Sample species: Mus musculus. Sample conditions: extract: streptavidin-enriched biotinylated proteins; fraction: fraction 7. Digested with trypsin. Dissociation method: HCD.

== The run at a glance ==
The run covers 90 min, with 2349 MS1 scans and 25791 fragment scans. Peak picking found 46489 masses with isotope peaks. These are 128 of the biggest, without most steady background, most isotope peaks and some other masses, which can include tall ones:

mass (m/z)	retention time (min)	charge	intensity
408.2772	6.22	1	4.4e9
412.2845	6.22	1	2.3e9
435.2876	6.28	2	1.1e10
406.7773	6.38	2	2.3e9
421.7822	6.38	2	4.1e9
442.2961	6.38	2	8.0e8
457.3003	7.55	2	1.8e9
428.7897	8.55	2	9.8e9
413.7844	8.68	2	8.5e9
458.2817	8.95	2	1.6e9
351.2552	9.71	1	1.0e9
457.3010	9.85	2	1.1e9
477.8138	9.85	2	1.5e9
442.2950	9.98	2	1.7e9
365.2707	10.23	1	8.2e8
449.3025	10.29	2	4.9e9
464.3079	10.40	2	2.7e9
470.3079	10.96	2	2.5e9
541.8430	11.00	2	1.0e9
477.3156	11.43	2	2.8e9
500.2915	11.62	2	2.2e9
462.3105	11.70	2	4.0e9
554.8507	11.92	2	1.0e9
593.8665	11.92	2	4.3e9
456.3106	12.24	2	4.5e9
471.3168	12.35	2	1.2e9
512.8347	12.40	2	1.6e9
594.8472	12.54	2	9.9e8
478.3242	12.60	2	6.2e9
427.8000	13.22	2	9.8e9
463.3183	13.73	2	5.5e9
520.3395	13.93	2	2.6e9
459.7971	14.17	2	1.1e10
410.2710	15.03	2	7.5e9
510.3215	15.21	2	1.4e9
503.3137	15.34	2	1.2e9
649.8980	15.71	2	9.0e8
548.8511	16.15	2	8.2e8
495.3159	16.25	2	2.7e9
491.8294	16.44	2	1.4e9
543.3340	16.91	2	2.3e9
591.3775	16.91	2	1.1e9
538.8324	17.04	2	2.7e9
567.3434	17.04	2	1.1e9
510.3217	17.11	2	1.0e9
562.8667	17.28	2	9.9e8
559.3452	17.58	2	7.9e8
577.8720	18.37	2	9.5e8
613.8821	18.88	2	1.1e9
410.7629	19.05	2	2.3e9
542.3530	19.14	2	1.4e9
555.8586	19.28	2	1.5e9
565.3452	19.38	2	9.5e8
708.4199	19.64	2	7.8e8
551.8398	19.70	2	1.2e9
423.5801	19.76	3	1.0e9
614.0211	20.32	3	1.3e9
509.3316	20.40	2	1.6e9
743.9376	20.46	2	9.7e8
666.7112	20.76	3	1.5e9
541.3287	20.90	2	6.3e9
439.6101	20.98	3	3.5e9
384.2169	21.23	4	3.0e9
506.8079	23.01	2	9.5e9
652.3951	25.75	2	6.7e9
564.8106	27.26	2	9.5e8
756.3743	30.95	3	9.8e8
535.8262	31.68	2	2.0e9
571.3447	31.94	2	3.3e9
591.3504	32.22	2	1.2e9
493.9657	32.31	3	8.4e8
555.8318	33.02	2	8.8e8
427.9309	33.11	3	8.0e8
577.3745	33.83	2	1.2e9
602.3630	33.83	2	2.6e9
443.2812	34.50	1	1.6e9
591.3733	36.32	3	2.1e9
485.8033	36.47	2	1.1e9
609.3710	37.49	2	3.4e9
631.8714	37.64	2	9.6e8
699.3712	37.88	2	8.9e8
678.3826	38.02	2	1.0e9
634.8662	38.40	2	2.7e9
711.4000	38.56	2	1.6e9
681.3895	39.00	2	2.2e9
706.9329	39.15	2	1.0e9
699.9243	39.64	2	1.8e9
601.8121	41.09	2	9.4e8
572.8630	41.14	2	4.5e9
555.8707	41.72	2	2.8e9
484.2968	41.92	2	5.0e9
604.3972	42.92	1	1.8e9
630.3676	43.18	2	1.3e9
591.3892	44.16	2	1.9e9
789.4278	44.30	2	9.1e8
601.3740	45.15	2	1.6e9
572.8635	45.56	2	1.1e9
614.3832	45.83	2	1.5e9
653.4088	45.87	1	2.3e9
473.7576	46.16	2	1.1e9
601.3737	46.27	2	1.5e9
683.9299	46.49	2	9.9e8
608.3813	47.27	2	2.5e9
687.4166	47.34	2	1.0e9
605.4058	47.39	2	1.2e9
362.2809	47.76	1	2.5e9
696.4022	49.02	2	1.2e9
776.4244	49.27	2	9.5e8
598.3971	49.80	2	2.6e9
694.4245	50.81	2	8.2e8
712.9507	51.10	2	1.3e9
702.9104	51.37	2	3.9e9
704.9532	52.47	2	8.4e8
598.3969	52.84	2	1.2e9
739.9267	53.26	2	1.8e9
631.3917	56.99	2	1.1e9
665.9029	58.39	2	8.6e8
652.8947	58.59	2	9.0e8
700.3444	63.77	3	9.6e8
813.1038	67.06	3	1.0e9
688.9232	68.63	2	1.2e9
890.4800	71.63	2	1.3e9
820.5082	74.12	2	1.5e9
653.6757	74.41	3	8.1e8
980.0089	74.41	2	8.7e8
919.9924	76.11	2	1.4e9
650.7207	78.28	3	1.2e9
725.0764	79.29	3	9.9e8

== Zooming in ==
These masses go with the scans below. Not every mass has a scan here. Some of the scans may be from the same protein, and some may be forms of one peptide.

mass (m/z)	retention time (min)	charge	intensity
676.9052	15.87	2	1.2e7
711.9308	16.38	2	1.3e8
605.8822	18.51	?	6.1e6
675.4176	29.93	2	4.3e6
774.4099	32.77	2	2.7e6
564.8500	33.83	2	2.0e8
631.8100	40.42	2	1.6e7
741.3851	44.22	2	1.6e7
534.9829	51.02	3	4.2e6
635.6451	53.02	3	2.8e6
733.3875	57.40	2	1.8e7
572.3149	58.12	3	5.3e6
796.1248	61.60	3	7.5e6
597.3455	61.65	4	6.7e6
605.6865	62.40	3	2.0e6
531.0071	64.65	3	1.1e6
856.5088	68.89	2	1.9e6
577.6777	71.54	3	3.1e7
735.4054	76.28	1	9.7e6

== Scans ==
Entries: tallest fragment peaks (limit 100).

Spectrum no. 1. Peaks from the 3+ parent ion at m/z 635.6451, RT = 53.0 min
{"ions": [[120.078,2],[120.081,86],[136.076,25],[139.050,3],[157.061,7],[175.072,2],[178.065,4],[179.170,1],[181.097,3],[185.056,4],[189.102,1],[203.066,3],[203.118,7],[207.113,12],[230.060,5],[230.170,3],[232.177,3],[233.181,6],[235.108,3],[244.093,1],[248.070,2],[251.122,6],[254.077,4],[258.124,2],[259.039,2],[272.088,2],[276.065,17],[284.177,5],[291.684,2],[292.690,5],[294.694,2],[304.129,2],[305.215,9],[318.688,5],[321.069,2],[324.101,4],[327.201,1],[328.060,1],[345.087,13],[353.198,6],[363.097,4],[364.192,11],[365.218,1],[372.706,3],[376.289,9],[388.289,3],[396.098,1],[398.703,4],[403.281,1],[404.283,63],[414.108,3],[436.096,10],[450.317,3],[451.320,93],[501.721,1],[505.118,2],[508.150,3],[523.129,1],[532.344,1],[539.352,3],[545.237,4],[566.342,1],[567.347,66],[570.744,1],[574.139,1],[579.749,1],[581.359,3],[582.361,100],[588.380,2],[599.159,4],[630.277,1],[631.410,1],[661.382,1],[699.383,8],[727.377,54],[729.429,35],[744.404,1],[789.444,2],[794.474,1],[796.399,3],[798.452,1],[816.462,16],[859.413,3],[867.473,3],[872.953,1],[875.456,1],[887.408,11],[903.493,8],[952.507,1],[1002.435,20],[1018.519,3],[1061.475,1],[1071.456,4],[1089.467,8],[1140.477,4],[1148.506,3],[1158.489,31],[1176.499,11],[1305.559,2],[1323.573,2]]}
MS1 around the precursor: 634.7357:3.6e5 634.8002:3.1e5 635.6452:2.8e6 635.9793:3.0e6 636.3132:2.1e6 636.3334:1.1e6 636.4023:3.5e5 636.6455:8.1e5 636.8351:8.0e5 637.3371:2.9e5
What each peak is:
120.081,Imm-F
136.076,Imm-Y
157.061,internal SS-H2O
175.072,internal SS
185.056,internal DS-H2O
203.066,internal DS
207.113,internal SF-CO
235.108,internal SF
248.070,internal C(+57.02)D-CO
276.065,internal C(+57.02)D
291.684,y2(2+)
305.215,cleaved tag
321.069,internal C(+57.02)C(+57.02)
324.101,internal YC(+57.02)
345.087,internal C(+57.02)DS-H2O
363.097,internal C(+57.02)DS
365.218,y3(2+)
376.289,a1
404.283,b1
436.096,internal C(+57.02)C(+57.02)D
451.320,y1
523.129,internal C(+57.02)C(+57.02)DS
539.352,a2
567.347,b2
582.361,y2
599.159,internal YC(+57.02)C(+57.02)D
699.383,a3
727.377,b3
729.429,y3
798.452,y4-H2O
816.462,y4
859.413,a4
887.408,b4
903.493,y5
1002.435,b5
1018.519,y6
1061.475,a6
1071.456,b6-H2O
1089.467,b6
1148.506,a7
1158.489,b7-H2O
1176.499,b7
1305.559,b8-H2O
1323.573,b8
Best candidate: (+304.21)-VYC(+57.02)C(+57.02)DSSFMK(+304.21) (0.99)

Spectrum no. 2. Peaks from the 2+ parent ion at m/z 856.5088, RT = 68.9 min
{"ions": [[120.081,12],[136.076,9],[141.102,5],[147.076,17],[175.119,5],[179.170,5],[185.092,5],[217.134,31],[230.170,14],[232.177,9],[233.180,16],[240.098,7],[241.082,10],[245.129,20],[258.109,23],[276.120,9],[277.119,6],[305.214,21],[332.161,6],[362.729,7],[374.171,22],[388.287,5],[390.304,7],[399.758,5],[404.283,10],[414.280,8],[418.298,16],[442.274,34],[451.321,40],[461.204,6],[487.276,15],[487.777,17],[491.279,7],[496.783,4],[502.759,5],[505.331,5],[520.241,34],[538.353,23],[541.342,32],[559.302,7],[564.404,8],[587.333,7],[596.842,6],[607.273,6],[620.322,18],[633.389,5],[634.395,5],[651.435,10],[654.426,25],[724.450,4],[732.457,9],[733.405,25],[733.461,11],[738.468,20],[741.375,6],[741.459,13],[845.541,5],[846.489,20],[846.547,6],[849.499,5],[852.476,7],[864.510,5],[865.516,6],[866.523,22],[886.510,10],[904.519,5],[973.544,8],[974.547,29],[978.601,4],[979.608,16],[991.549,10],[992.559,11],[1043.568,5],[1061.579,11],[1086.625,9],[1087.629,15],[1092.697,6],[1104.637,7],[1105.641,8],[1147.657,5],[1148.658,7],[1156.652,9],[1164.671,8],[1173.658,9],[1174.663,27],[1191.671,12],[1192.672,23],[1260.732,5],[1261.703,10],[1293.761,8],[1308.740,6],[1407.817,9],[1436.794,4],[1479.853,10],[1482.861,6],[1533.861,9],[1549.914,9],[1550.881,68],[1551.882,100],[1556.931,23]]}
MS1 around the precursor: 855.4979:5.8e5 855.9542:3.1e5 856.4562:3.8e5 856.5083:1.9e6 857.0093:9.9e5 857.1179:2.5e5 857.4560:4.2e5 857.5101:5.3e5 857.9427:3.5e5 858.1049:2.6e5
What each peak is:
305.214,cleaved tag
451.321,y1
491.279,b2
538.353,y2
620.322,b3
651.435,y3
733.405,b4
738.468,y4
846.489,b5
849.499,y5-NH3
866.523,y5
974.547,b6
979.608,y6
1043.568,b7-H2O
1061.579,b7
1092.697,y7
1156.652,b8-H2O
1174.663,b8
1261.703,b9
Best candidate: (+304.21)-GEELLQSLSK(+304.21) (0.99)

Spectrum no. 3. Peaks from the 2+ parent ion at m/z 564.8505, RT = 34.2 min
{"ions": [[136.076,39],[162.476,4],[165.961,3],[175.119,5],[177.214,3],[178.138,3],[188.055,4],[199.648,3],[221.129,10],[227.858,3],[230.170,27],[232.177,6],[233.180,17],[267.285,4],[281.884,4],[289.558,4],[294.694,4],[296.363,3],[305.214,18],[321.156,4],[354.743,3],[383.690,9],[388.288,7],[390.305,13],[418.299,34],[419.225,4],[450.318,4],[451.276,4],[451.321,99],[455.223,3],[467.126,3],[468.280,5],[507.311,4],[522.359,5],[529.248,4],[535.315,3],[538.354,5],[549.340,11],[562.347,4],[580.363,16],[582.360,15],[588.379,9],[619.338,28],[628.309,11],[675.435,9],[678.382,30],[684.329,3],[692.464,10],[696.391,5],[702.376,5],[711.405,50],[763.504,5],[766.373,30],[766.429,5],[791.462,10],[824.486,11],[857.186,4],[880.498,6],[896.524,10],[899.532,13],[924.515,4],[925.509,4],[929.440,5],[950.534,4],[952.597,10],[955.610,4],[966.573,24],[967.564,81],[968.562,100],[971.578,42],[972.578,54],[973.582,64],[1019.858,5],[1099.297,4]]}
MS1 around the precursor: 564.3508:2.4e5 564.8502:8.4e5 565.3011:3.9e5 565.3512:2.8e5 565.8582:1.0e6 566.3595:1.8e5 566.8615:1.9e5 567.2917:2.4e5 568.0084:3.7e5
What each peak is: none made
Best candidate: not identified

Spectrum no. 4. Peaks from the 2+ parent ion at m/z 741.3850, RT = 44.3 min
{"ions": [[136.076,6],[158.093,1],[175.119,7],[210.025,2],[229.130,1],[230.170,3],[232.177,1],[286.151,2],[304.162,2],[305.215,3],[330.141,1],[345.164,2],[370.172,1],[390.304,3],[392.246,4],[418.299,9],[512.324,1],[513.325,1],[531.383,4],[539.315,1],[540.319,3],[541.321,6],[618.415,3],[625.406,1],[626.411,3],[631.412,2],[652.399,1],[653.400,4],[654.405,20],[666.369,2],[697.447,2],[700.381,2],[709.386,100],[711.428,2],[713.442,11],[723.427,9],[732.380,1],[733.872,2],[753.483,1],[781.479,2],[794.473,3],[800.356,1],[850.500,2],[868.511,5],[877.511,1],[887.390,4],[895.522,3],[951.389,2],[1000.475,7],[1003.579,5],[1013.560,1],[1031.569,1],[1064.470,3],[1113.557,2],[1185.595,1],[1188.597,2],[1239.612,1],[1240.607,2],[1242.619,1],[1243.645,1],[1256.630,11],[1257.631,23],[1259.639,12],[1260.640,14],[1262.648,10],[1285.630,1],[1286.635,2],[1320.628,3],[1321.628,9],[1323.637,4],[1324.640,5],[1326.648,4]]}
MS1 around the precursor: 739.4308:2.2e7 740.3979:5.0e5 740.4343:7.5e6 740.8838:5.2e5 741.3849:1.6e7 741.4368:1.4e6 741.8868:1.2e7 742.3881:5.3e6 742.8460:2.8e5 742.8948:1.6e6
What each peak is:
136.076,Imm-Y
158.093,y1-NH3
175.119,y1
286.151,y2-H2O
304.162,y2
305.215,cleaved tag
390.304,a1
418.299,b1
531.383,b2
618.415,b3
709.386,precursor-CH4SO(2+)
732.380,precursor-H2O(2+)
753.483,a4
781.479,b4
800.356,y6-CH4SO
850.500,b5-H2O
868.511,b5
887.390,y7-CH4SO
951.389,y7
1000.475,y8-CH4SO
1003.579,a6
1013.560,b6-H2O
1031.569,b6
1064.470,y8
Best candidate: (+304.21)-LISYSYM(+15.99)ER (0.90)

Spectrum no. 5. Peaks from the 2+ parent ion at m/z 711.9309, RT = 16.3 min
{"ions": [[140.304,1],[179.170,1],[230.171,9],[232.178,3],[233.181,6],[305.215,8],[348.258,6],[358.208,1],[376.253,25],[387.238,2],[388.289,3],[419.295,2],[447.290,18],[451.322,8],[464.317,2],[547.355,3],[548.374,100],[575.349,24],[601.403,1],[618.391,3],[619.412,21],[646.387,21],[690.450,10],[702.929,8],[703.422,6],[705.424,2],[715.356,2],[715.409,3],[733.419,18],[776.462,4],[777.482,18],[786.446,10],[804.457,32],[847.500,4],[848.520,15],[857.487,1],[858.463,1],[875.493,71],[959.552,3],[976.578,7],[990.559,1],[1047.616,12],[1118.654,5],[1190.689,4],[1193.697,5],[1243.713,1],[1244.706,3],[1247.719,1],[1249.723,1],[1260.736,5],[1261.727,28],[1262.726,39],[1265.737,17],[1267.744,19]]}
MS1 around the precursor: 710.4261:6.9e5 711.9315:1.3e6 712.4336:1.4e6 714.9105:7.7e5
What each peak is: none made
Best candidate: no reliable match

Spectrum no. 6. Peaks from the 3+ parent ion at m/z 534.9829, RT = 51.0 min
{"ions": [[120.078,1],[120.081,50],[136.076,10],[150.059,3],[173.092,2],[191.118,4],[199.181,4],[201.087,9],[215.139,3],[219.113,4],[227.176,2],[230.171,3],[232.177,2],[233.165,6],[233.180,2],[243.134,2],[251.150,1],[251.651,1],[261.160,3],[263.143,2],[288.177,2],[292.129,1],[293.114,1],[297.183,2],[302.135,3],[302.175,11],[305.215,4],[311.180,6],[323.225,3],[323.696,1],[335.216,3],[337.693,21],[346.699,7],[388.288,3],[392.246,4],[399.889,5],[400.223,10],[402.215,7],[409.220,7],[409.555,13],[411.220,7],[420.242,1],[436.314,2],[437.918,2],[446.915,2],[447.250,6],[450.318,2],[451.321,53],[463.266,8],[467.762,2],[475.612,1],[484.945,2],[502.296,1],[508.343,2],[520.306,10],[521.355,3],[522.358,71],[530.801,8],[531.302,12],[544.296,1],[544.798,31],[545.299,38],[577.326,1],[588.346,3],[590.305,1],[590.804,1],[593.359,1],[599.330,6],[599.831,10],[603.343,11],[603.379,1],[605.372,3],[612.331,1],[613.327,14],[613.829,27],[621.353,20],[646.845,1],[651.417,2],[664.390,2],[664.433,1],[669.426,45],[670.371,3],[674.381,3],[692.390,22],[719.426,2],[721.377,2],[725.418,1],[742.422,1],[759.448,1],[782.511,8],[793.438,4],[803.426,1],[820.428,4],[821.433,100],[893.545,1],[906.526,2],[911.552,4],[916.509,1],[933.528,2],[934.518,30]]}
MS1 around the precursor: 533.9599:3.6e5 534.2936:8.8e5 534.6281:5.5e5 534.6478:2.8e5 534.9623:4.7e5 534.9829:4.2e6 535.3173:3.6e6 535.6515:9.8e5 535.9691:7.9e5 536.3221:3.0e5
What each peak is:
120.081,Imm-F
173.092,internal TA
191.118,internal FA-CO
201.087,internal AE
215.139,internal EL-CO
219.113,internal FA
233.165,internal LF-CO
243.134,internal EL
261.160,internal LF
302.135,internal TAE
305.215,cleaved tag
335.216,y3(2+)
392.246,b1
451.321,y1
502.296,b2-H2O
520.306,b2
522.358,y2
593.359,a3
603.343,b3-H2O
621.353,b3
651.417,y3-H2O
669.426,y3
674.381,b4-H2O
692.390,b4
782.511,y4
793.438,a5
803.426,b5-H2O
821.433,b5
893.545,y5-H2O
906.526,a6
911.552,y5
916.509,b6-H2O
934.518,b6
Best candidate: (+304.21)-SQTAELFAK(+304.21) (0.99)

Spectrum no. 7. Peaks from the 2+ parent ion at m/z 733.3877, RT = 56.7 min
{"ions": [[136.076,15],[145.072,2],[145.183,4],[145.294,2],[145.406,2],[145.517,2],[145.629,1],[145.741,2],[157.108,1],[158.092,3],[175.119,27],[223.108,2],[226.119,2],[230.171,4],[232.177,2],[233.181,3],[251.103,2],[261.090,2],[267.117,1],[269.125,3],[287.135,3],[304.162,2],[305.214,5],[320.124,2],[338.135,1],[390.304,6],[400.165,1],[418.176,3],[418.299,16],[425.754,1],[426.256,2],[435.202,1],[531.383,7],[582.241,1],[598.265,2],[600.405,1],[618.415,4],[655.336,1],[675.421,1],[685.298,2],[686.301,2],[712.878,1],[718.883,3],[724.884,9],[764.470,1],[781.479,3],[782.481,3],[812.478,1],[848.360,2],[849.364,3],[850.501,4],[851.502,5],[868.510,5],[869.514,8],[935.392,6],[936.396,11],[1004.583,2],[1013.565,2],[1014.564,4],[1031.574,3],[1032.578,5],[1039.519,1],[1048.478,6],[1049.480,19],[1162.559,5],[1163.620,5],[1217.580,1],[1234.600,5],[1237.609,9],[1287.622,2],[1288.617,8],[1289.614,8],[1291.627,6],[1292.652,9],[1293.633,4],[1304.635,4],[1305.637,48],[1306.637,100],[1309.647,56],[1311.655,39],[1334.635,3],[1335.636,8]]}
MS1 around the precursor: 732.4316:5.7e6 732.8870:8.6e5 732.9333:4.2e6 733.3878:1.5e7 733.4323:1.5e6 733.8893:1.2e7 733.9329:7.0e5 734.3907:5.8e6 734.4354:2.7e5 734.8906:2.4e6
Relative to scan 4, this peptide measures about 15.99 Da lighter. The peaks in common include scan 4's b1, b2, b3, b4, b5, b6, y1 and y2. Moved by the same mass: that scan's y7 to 935.392, y8 to 1048.478.
What each peak is:
136.076,Imm-Y
157.108,y1-H2O
158.092,y1-NH3
175.119,y1
287.135,y2-NH3
304.162,y2
305.214,cleaved tag
320.124,internal SYS-H2O
338.135,internal SYS
390.304,a1
418.176,y3-NH3
418.299,b1
435.202,y3
531.383,b2
598.265,y4
600.405,b3-H2O
618.415,b3
685.298,y5
781.479,b4
848.360,y6
850.501,b5-H2O
868.510,b5
935.392,y7
1013.565,b6-H2O
1031.574,b6
1048.478,y8
Best candidate: (+304.21)-LISYSYMER (0.99)

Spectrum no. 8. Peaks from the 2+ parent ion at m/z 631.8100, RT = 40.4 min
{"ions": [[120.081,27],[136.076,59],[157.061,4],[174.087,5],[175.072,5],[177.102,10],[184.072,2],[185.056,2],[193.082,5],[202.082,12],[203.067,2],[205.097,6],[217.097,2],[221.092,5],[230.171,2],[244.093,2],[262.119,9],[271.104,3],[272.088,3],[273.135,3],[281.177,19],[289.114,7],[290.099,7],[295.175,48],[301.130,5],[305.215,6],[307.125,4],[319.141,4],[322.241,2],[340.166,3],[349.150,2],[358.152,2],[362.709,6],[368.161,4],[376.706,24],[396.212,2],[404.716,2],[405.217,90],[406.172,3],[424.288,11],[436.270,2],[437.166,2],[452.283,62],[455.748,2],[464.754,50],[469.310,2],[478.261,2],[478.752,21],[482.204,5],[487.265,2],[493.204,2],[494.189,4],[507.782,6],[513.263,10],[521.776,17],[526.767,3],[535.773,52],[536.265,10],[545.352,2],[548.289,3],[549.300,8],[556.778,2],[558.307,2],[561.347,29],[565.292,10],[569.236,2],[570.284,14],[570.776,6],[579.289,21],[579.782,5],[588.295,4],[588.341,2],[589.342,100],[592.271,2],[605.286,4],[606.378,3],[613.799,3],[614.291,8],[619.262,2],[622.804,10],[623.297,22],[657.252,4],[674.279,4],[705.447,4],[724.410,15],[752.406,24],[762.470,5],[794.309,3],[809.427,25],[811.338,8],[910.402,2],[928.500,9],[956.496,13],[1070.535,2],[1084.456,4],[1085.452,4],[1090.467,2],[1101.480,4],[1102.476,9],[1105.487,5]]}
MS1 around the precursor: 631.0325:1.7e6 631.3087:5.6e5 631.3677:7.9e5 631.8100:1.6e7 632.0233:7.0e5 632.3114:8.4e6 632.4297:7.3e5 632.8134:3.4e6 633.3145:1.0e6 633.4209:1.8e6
What each peak is:
120.081,Imm-F
136.076,Imm-Y
174.087,internal NS-CO
175.072,y2-H2O
177.102,internal GF-CO
184.072,internal NS-H2O
193.082,y2
202.082,internal NS
205.097,internal GF
221.092,internal YG
262.119,internal FN
273.135,internal HY-CO
289.114,y3-H2O
290.099,y3-NH3
301.130,internal HY
305.215,cleaved tag
307.125,y3
319.141,internal GFN
349.150,internal FNS
358.152,internal HYG
368.161,internal YGF
396.212,b4-H2O(2+)
405.217,b4(2+)
406.172,y7(2+)
424.288,a1
437.166,y4-NH3
452.283,b1
478.752,b5(2+)
482.204,internal YGFN
493.204,y5-H2O
494.189,y5-NH3
526.767,b6-H2O(2+)
535.773,b6(2+)
561.347,a2
570.284,b7-H2O(2+)
570.776,b7-NH3(2+)
579.289,b7(2+)
589.342,b2
622.804,precursor-H2O(2+)
623.297,precursor-NH3(2+)
657.252,y6-NH3
674.279,y6
724.410,a3
752.406,b3
794.309,y7-NH3
809.427,b4
811.338,y7
928.500,a5
956.496,b5
1070.535,b6
Best candidate: (+304.21)-FHYGFNSS (0.99)

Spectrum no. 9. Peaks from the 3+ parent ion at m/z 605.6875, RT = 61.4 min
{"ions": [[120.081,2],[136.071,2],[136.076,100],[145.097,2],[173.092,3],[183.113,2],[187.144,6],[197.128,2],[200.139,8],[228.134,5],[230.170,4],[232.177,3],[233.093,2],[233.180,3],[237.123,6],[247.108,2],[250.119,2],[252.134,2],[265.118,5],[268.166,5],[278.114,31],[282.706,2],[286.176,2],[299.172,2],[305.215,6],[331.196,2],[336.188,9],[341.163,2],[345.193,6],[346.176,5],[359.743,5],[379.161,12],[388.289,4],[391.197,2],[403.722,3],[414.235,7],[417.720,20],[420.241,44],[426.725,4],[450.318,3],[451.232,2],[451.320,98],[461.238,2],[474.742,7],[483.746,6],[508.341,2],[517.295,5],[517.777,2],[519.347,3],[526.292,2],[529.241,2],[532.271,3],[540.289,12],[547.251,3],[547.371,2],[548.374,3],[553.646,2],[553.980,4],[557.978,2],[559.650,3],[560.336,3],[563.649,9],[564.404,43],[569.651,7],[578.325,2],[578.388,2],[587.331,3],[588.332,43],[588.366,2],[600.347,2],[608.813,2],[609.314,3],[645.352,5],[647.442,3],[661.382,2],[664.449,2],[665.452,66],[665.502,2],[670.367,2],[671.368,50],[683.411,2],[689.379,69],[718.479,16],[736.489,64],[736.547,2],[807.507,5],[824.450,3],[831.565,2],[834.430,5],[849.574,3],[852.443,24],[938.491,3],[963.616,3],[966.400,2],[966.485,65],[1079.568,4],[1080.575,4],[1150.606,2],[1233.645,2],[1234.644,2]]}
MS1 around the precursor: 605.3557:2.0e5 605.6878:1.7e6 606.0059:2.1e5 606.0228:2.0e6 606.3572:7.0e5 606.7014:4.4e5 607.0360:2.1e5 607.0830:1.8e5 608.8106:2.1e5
What each peak is:
136.076,Imm-Y
145.097,internal AT-CO
173.092,internal AT
200.139,internal NI-CO
228.134,internal NI
237.123,internal TY-CO
247.108,internal TY-H2O
250.119,internal YN-CO
265.118,internal TY
268.166,internal IAT-H2O
278.114,internal YN
282.706,y2(2+)
286.176,internal IAT
299.172,internal NIA
305.215,cleaved tag
359.743,y4-H2O(2+)
379.161,internal TYN
391.197,internal YNI
420.241,b1
451.320,y1
517.295,b2
547.251,internal PATYN
560.336,a3
564.404,y2
588.332,b3
647.442,y3-H2O
661.382,a4
665.452,y3
671.368,b4-H2O
689.379,b4
718.479,y4-H2O
736.489,y4
824.450,a5
831.565,y5-H2O
834.430,b5-H2O
849.574,y5
852.443,b5
938.491,a6
963.616,y6
966.485,b6
1079.568,b7
1080.575,b7 13C
1150.606,b8
1233.645,b9-H2O
1234.644,b9-H2O 13C
Best candidate: (+304.21)-DPATYNIATLK(+304.21) (0.99)

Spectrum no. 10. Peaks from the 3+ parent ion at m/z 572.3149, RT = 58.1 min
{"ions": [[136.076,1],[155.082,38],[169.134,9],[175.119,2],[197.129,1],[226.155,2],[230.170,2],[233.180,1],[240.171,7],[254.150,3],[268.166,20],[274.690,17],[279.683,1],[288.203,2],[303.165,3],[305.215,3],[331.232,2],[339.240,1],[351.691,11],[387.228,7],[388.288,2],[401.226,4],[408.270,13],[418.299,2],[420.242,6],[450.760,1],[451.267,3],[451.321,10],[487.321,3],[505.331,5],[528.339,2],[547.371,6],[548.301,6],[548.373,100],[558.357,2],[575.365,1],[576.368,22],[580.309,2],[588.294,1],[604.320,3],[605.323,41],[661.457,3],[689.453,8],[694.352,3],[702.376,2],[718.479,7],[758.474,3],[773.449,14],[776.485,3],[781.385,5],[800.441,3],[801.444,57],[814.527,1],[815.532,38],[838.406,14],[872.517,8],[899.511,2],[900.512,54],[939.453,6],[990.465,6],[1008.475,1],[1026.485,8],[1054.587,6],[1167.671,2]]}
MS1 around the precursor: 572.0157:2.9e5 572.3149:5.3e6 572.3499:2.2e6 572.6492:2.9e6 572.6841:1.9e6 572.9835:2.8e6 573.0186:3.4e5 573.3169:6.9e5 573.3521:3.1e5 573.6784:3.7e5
What each peak is:
136.076,Imm-Y
175.119,y1
288.203,y2
305.215,cleaved tag
418.299,b1
451.267,y3
487.321,b2-H2O
505.331,b2
548.373,a3
558.357,b3-H2O
576.368,b3
580.309,y4
661.457,a4
689.453,b4
694.352,y5
758.474,b5-H2O
776.485,b5
781.385,y6
838.406,y7
939.453,y8
1008.475,y9-H2O
1026.485,y9
Best candidate: (+304.21)-LSALSTGSNEYLR (0.99)

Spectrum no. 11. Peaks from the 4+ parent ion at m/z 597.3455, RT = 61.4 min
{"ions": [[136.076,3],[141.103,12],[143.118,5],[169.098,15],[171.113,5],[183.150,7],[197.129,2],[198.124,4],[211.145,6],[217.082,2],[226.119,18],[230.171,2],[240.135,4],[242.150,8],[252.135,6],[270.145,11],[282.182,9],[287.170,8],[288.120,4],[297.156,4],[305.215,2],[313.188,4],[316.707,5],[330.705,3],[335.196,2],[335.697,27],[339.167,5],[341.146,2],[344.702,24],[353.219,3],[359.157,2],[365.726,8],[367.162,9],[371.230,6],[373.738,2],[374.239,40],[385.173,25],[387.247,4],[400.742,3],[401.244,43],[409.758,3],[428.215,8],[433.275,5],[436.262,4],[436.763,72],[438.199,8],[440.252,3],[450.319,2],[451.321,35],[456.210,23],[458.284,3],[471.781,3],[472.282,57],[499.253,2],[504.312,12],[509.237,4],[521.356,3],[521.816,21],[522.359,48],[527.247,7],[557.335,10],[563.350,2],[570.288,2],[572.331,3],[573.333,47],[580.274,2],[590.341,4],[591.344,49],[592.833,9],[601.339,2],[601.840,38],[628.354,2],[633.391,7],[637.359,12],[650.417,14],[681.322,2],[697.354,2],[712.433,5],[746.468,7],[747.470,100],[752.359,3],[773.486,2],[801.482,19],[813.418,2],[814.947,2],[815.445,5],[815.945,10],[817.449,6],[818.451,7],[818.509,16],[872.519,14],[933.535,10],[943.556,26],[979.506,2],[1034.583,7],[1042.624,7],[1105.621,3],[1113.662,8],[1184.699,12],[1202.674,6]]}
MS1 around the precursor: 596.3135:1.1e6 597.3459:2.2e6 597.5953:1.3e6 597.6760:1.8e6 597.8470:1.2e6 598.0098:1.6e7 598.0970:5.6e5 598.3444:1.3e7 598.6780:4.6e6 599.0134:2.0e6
What each peak is:
141.103,internal AP-CO
143.118,internal AV-CO
169.098,internal AP
171.113,internal AV
183.150,internal PL-CO
198.124,internal PQ-CO
211.145,internal PL
217.082,internal TD
226.119,internal PQ
240.135,internal AAP
242.150,internal AAV
252.135,internal PAT-H2O
270.145,internal PAT
282.182,internal PLA
288.120,internal ATD
297.156,internal APQ
305.215,cleaved tag
313.188,internal AAVA
353.219,internal PLAA
359.157,internal ATDA
365.726,y4-NH3(2+)
374.239,y4(2+)
385.173,internal PATD
401.244,y5-NH3(2+)
409.758,y5(2+)
433.275,b2
451.321,y1
456.210,internal PATDA
504.312,b3
522.359,y2
563.350,a4
573.333,b4-H2O
591.344,b4
601.840,y9(2+)
628.354,y10-H2O(2+)
633.391,y3-NH3
637.359,y10(2+)
650.417,y3
747.470,y4
773.486,a6
801.482,b6
818.509,y5
872.519,b7
933.535,y6
943.556,b8
1034.583,y7
1042.624,b9
1105.621,y8
1113.662,b10
1184.699,b11
1202.674,y9
Best candidate: (+304.21)-GAASPLAAVAAPATDAPQAK(+304.21) (0.99)

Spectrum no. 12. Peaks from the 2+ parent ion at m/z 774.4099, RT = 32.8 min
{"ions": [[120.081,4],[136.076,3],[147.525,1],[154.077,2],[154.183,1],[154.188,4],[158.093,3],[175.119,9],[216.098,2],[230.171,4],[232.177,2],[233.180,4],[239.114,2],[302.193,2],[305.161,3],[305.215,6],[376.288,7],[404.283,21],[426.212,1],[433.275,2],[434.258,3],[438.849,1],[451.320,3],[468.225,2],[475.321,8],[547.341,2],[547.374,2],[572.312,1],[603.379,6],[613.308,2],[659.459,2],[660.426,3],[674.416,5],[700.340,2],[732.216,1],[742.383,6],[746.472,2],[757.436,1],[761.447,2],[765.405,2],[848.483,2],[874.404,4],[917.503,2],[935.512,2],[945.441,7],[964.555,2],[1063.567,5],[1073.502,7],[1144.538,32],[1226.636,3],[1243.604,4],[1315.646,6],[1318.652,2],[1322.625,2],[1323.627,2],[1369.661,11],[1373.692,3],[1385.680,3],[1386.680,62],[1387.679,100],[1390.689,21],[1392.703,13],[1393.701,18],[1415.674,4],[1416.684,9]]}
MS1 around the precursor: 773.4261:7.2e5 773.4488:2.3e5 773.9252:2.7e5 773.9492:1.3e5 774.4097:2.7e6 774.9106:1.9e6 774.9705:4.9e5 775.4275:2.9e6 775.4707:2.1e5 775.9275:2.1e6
What each peak is:
120.081,Imm-F
136.076,Imm-Y
158.093,y1-NH3
175.119,y1
305.161,y2-NH3
305.215,cleaved tag
376.288,a1
404.283,b1
468.225,y3-NH3
475.321,b2
603.379,b3
613.308,y4
674.416,b4
700.340,y5
761.447,b5
765.405,precursor-H2O(2+)
848.483,b6
874.404,y7
917.503,b7-H2O
935.512,b7
945.441,y8
1063.567,b8
1073.502,y9
1144.538,y10
1226.636,b9
1373.692,b10
Best candidate: (+304.21)-VAQASSSQYFR (0.99)

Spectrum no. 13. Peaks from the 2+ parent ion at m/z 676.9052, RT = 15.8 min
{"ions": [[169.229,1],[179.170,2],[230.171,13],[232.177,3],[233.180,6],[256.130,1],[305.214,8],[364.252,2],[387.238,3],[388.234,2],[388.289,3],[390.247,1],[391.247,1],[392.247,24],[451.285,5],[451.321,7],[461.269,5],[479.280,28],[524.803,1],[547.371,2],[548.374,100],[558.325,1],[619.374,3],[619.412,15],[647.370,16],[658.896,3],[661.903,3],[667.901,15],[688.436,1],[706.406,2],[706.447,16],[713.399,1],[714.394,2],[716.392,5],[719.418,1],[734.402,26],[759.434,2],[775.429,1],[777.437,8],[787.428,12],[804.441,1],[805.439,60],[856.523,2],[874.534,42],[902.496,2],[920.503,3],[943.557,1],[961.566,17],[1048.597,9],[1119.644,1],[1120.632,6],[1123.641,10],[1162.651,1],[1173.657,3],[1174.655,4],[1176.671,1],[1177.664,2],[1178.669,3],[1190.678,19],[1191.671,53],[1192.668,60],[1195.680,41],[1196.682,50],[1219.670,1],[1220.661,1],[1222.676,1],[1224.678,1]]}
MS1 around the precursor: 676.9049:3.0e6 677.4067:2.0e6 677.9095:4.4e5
What each peak is:
256.130,internal SPA
305.214,cleaved tag
364.252,a1
392.247,b1
451.285,a2
451.321,y1
461.269,b2-H2O
479.280,b2
548.374,y2
558.325,b3-H2O
619.374,a4
619.412,y3
647.370,b4
667.901,precursor-H2O(2+)
688.436,y4-H2O
706.406,a5
706.447,y4
716.392,b5-H2O
734.402,b5
787.428,b6-H2O
805.439,b6
856.523,y6-H2O
874.534,y6
902.496,b7
943.557,y7-H2O
961.566,y7
Best candidate: (+304.21)-SSPASAPK(+304.21) (0.99)

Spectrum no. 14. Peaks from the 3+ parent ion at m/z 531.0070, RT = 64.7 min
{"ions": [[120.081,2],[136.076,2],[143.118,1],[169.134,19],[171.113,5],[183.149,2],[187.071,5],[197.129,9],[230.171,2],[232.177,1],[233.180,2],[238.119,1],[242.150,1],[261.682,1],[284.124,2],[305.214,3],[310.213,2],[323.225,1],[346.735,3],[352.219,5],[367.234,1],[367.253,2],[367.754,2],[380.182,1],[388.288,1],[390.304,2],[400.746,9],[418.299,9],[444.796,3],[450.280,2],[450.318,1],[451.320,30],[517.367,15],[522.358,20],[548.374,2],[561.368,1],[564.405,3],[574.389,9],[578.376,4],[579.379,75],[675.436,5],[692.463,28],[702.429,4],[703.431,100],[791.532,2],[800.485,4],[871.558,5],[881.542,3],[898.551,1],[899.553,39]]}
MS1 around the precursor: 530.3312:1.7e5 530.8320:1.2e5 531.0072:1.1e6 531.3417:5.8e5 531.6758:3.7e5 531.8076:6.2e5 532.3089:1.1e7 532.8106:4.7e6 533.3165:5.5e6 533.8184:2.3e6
What each peak is:
143.118,internal LG-CO
169.134,internal PV-CO
171.113,internal LG
187.071,internal GE
197.129,internal PV
242.150,internal LGA
261.682,y2(2+)
284.124,internal GEP
305.214,cleaved tag
310.213,internal PVL
346.735,y4(2+)
367.234,internal PVLG
390.304,a1
418.299,b1
444.796,y6(2+)
451.320,y1
517.367,b2
522.358,y2
561.368,y3-H2O
574.389,b3
579.379,y3
675.436,y4-NH3
692.463,y4
703.431,b4
791.532,y5
800.485,b5
871.558,y6-NH3
881.542,b6-H2O
899.553,b6
Best candidate: (+304.21)-LVGEPVLGAK(+304.21) (0.99)

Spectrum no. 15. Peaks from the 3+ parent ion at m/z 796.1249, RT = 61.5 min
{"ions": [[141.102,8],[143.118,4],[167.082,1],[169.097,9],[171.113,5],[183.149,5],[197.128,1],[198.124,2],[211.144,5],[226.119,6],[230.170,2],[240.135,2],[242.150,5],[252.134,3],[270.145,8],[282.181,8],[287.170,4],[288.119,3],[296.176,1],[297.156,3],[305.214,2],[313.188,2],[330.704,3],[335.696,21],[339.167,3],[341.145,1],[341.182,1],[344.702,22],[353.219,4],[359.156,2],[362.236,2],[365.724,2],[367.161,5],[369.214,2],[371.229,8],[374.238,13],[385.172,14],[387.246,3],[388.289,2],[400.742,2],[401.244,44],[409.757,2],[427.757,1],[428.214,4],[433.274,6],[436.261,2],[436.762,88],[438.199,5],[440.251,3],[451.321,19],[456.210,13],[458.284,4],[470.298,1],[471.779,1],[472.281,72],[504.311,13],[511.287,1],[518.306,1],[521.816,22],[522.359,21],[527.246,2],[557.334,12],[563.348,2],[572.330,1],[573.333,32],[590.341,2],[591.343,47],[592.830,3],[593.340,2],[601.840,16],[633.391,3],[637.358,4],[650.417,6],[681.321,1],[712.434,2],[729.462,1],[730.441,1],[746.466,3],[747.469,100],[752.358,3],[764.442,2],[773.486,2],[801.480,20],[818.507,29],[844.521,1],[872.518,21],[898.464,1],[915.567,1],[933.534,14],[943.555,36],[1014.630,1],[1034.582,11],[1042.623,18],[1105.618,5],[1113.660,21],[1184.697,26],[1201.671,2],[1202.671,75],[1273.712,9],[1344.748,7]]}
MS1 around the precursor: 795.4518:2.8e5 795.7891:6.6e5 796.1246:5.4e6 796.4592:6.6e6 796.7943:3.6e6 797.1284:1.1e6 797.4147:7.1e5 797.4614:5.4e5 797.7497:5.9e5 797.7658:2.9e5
The same neutral mass as scan 11, at another charge and at about the same time. The peaks in common include scan 11's y5, y5(2+), y6, y7, y8, y9, y9(2+) and y10(2+).
What each peak is:
141.102,internal AP-CO
143.118,internal AV-CO
169.097,internal AP
171.113,internal AV
183.149,internal PL-CO
198.124,internal PQ-CO
211.144,internal PL
226.119,internal PQ
240.135,internal AAP
242.150,internal AAV
252.134,internal PAT-H2O
270.145,internal PAT
282.181,internal PLA
288.119,internal ATD
297.156,internal APQ
305.214,cleaved tag
313.188,internal AAVA
341.182,internal APAT
353.219,internal PLAA
359.156,internal ATDA
362.236,b1
365.724,y4-NH3(2+)
369.214,internal ASPL
374.238,y4(2+)
385.172,internal PATD
401.244,y5-NH3(2+)
409.757,y5(2+)
433.274,b2
451.321,y1
456.210,internal PATDA
504.311,b3
522.359,y2
563.348,a4
573.333,b4-H2O
591.343,b4
592.830,y9-H2O(2+)
601.840,y9(2+)
633.391,y3-NH3
637.358,y10(2+)
650.417,y3
729.462,y4-H2O
730.441,y4-NH3
747.469,y4
773.486,a6
801.480,b6
818.507,y5
844.521,a7
872.518,b7
933.534,y6
943.555,b8
1014.630,a9
1034.582,y7
1042.623,b9
1105.618,y8
1113.660,b10
1184.697,b11
1202.671,y9
1273.712,y10
1344.748,y11
Best candidate: (+304.21)-GAASPLAAVAAPATDAPQAK(+304.21) (0.99)

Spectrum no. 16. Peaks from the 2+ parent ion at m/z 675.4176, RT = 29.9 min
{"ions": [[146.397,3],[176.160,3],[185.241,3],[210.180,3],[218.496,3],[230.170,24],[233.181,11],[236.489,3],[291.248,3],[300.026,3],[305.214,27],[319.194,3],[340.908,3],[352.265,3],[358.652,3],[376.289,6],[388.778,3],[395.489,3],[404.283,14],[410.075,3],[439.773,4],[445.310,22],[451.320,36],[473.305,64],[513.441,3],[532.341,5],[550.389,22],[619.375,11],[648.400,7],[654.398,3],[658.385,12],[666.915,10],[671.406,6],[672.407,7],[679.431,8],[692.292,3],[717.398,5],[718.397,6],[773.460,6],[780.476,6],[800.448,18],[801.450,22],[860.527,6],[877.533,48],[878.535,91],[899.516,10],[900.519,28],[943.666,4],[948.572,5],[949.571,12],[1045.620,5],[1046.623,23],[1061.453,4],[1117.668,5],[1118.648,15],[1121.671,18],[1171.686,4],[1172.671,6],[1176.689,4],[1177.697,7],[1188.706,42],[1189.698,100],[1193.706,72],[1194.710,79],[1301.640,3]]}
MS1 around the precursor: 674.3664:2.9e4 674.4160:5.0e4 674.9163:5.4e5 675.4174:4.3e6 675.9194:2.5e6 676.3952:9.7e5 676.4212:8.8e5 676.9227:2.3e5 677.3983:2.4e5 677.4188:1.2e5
What each peak is:
305.214,cleaved tag
445.310,a2
451.320,y1
473.305,b2
550.389,y2
671.406,b4
679.431,y3
780.476,y4
800.448,b5
877.533,y5
899.516,b6
948.572,y6
Best candidate: (+304.21)-PAPTEVK(+304.21) (0.99)

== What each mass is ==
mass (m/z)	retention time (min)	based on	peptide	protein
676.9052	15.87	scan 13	(+304.21)-SSPASAPK(+304.21)	Ncam1
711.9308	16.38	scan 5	unlabelled	-
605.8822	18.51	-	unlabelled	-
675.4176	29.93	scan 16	(+304.21)-PAPTEVK(+304.21)	Ncam1
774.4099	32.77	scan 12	(+304.21)-VAQASSSQYFR	Map3k5
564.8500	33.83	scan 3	unlabelled	-
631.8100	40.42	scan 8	(+304.21)-FHYGFNSS	Ephx1
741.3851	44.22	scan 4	(+304.21)-LISYSYM(+15.99)ER	Ephx1
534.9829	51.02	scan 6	(+304.21)-SQTAELFAK(+304.21)	Dnajc13
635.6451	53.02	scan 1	(+304.21)-VYC(+57.02)C(+57.02)DSSFMK(+304.21)	Map3k5
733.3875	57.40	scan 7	(+304.21)-LISYSYMER	Ephx1
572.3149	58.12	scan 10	(+304.21)-LSALSTGSNEYLR	Map3k5
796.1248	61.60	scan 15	(+304.21)-GAASPLAAVAAPATDAPQAK(+304.21)	Ncam1
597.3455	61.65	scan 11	(+304.21)-GAASPLAAVAAPATDAPQAK(+304.21)	Ncam1
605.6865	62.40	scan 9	(+304.21)-DPATYNIATLK(+304.21)	Dnajc13
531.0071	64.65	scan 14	(+304.21)-LVGEPVLGAK(+304.21)	Skic2
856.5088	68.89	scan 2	(+304.21)-GEELLQSLSK(+304.21)	Gcn1
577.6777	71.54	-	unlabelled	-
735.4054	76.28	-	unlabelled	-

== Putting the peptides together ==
- Scans 1, 10 and 12: 3 peptides of Mitogen-activated protein kinase kinase kinase 5 (Map3k5, O35099). These scans cover residues 230-239, 270-280 and 958-970 of its 1380 residues.
- Scans 4, 7 and 8: 2 peptides of Epoxide hydrolase 1 (Ephx1, Q9D379). These scans cover residues 81-88 and 420-428 of its 455 residues.
- Scans 6 and 9: 2 peptides of DnaJ heat shock protein family (Hsp40) member C13 (Dnajc13, D4AFX7). These scans cover residues 266-276 and 1878-1886 of its 2248 residues.
- Scans 11, 13, 15 and 16: 3 peptides of Neural cell adhesion molecule 1 (Ncam1, P13595). These scans cover residues 886-893, 955-974 and 1093-1099 of its 1115 residues.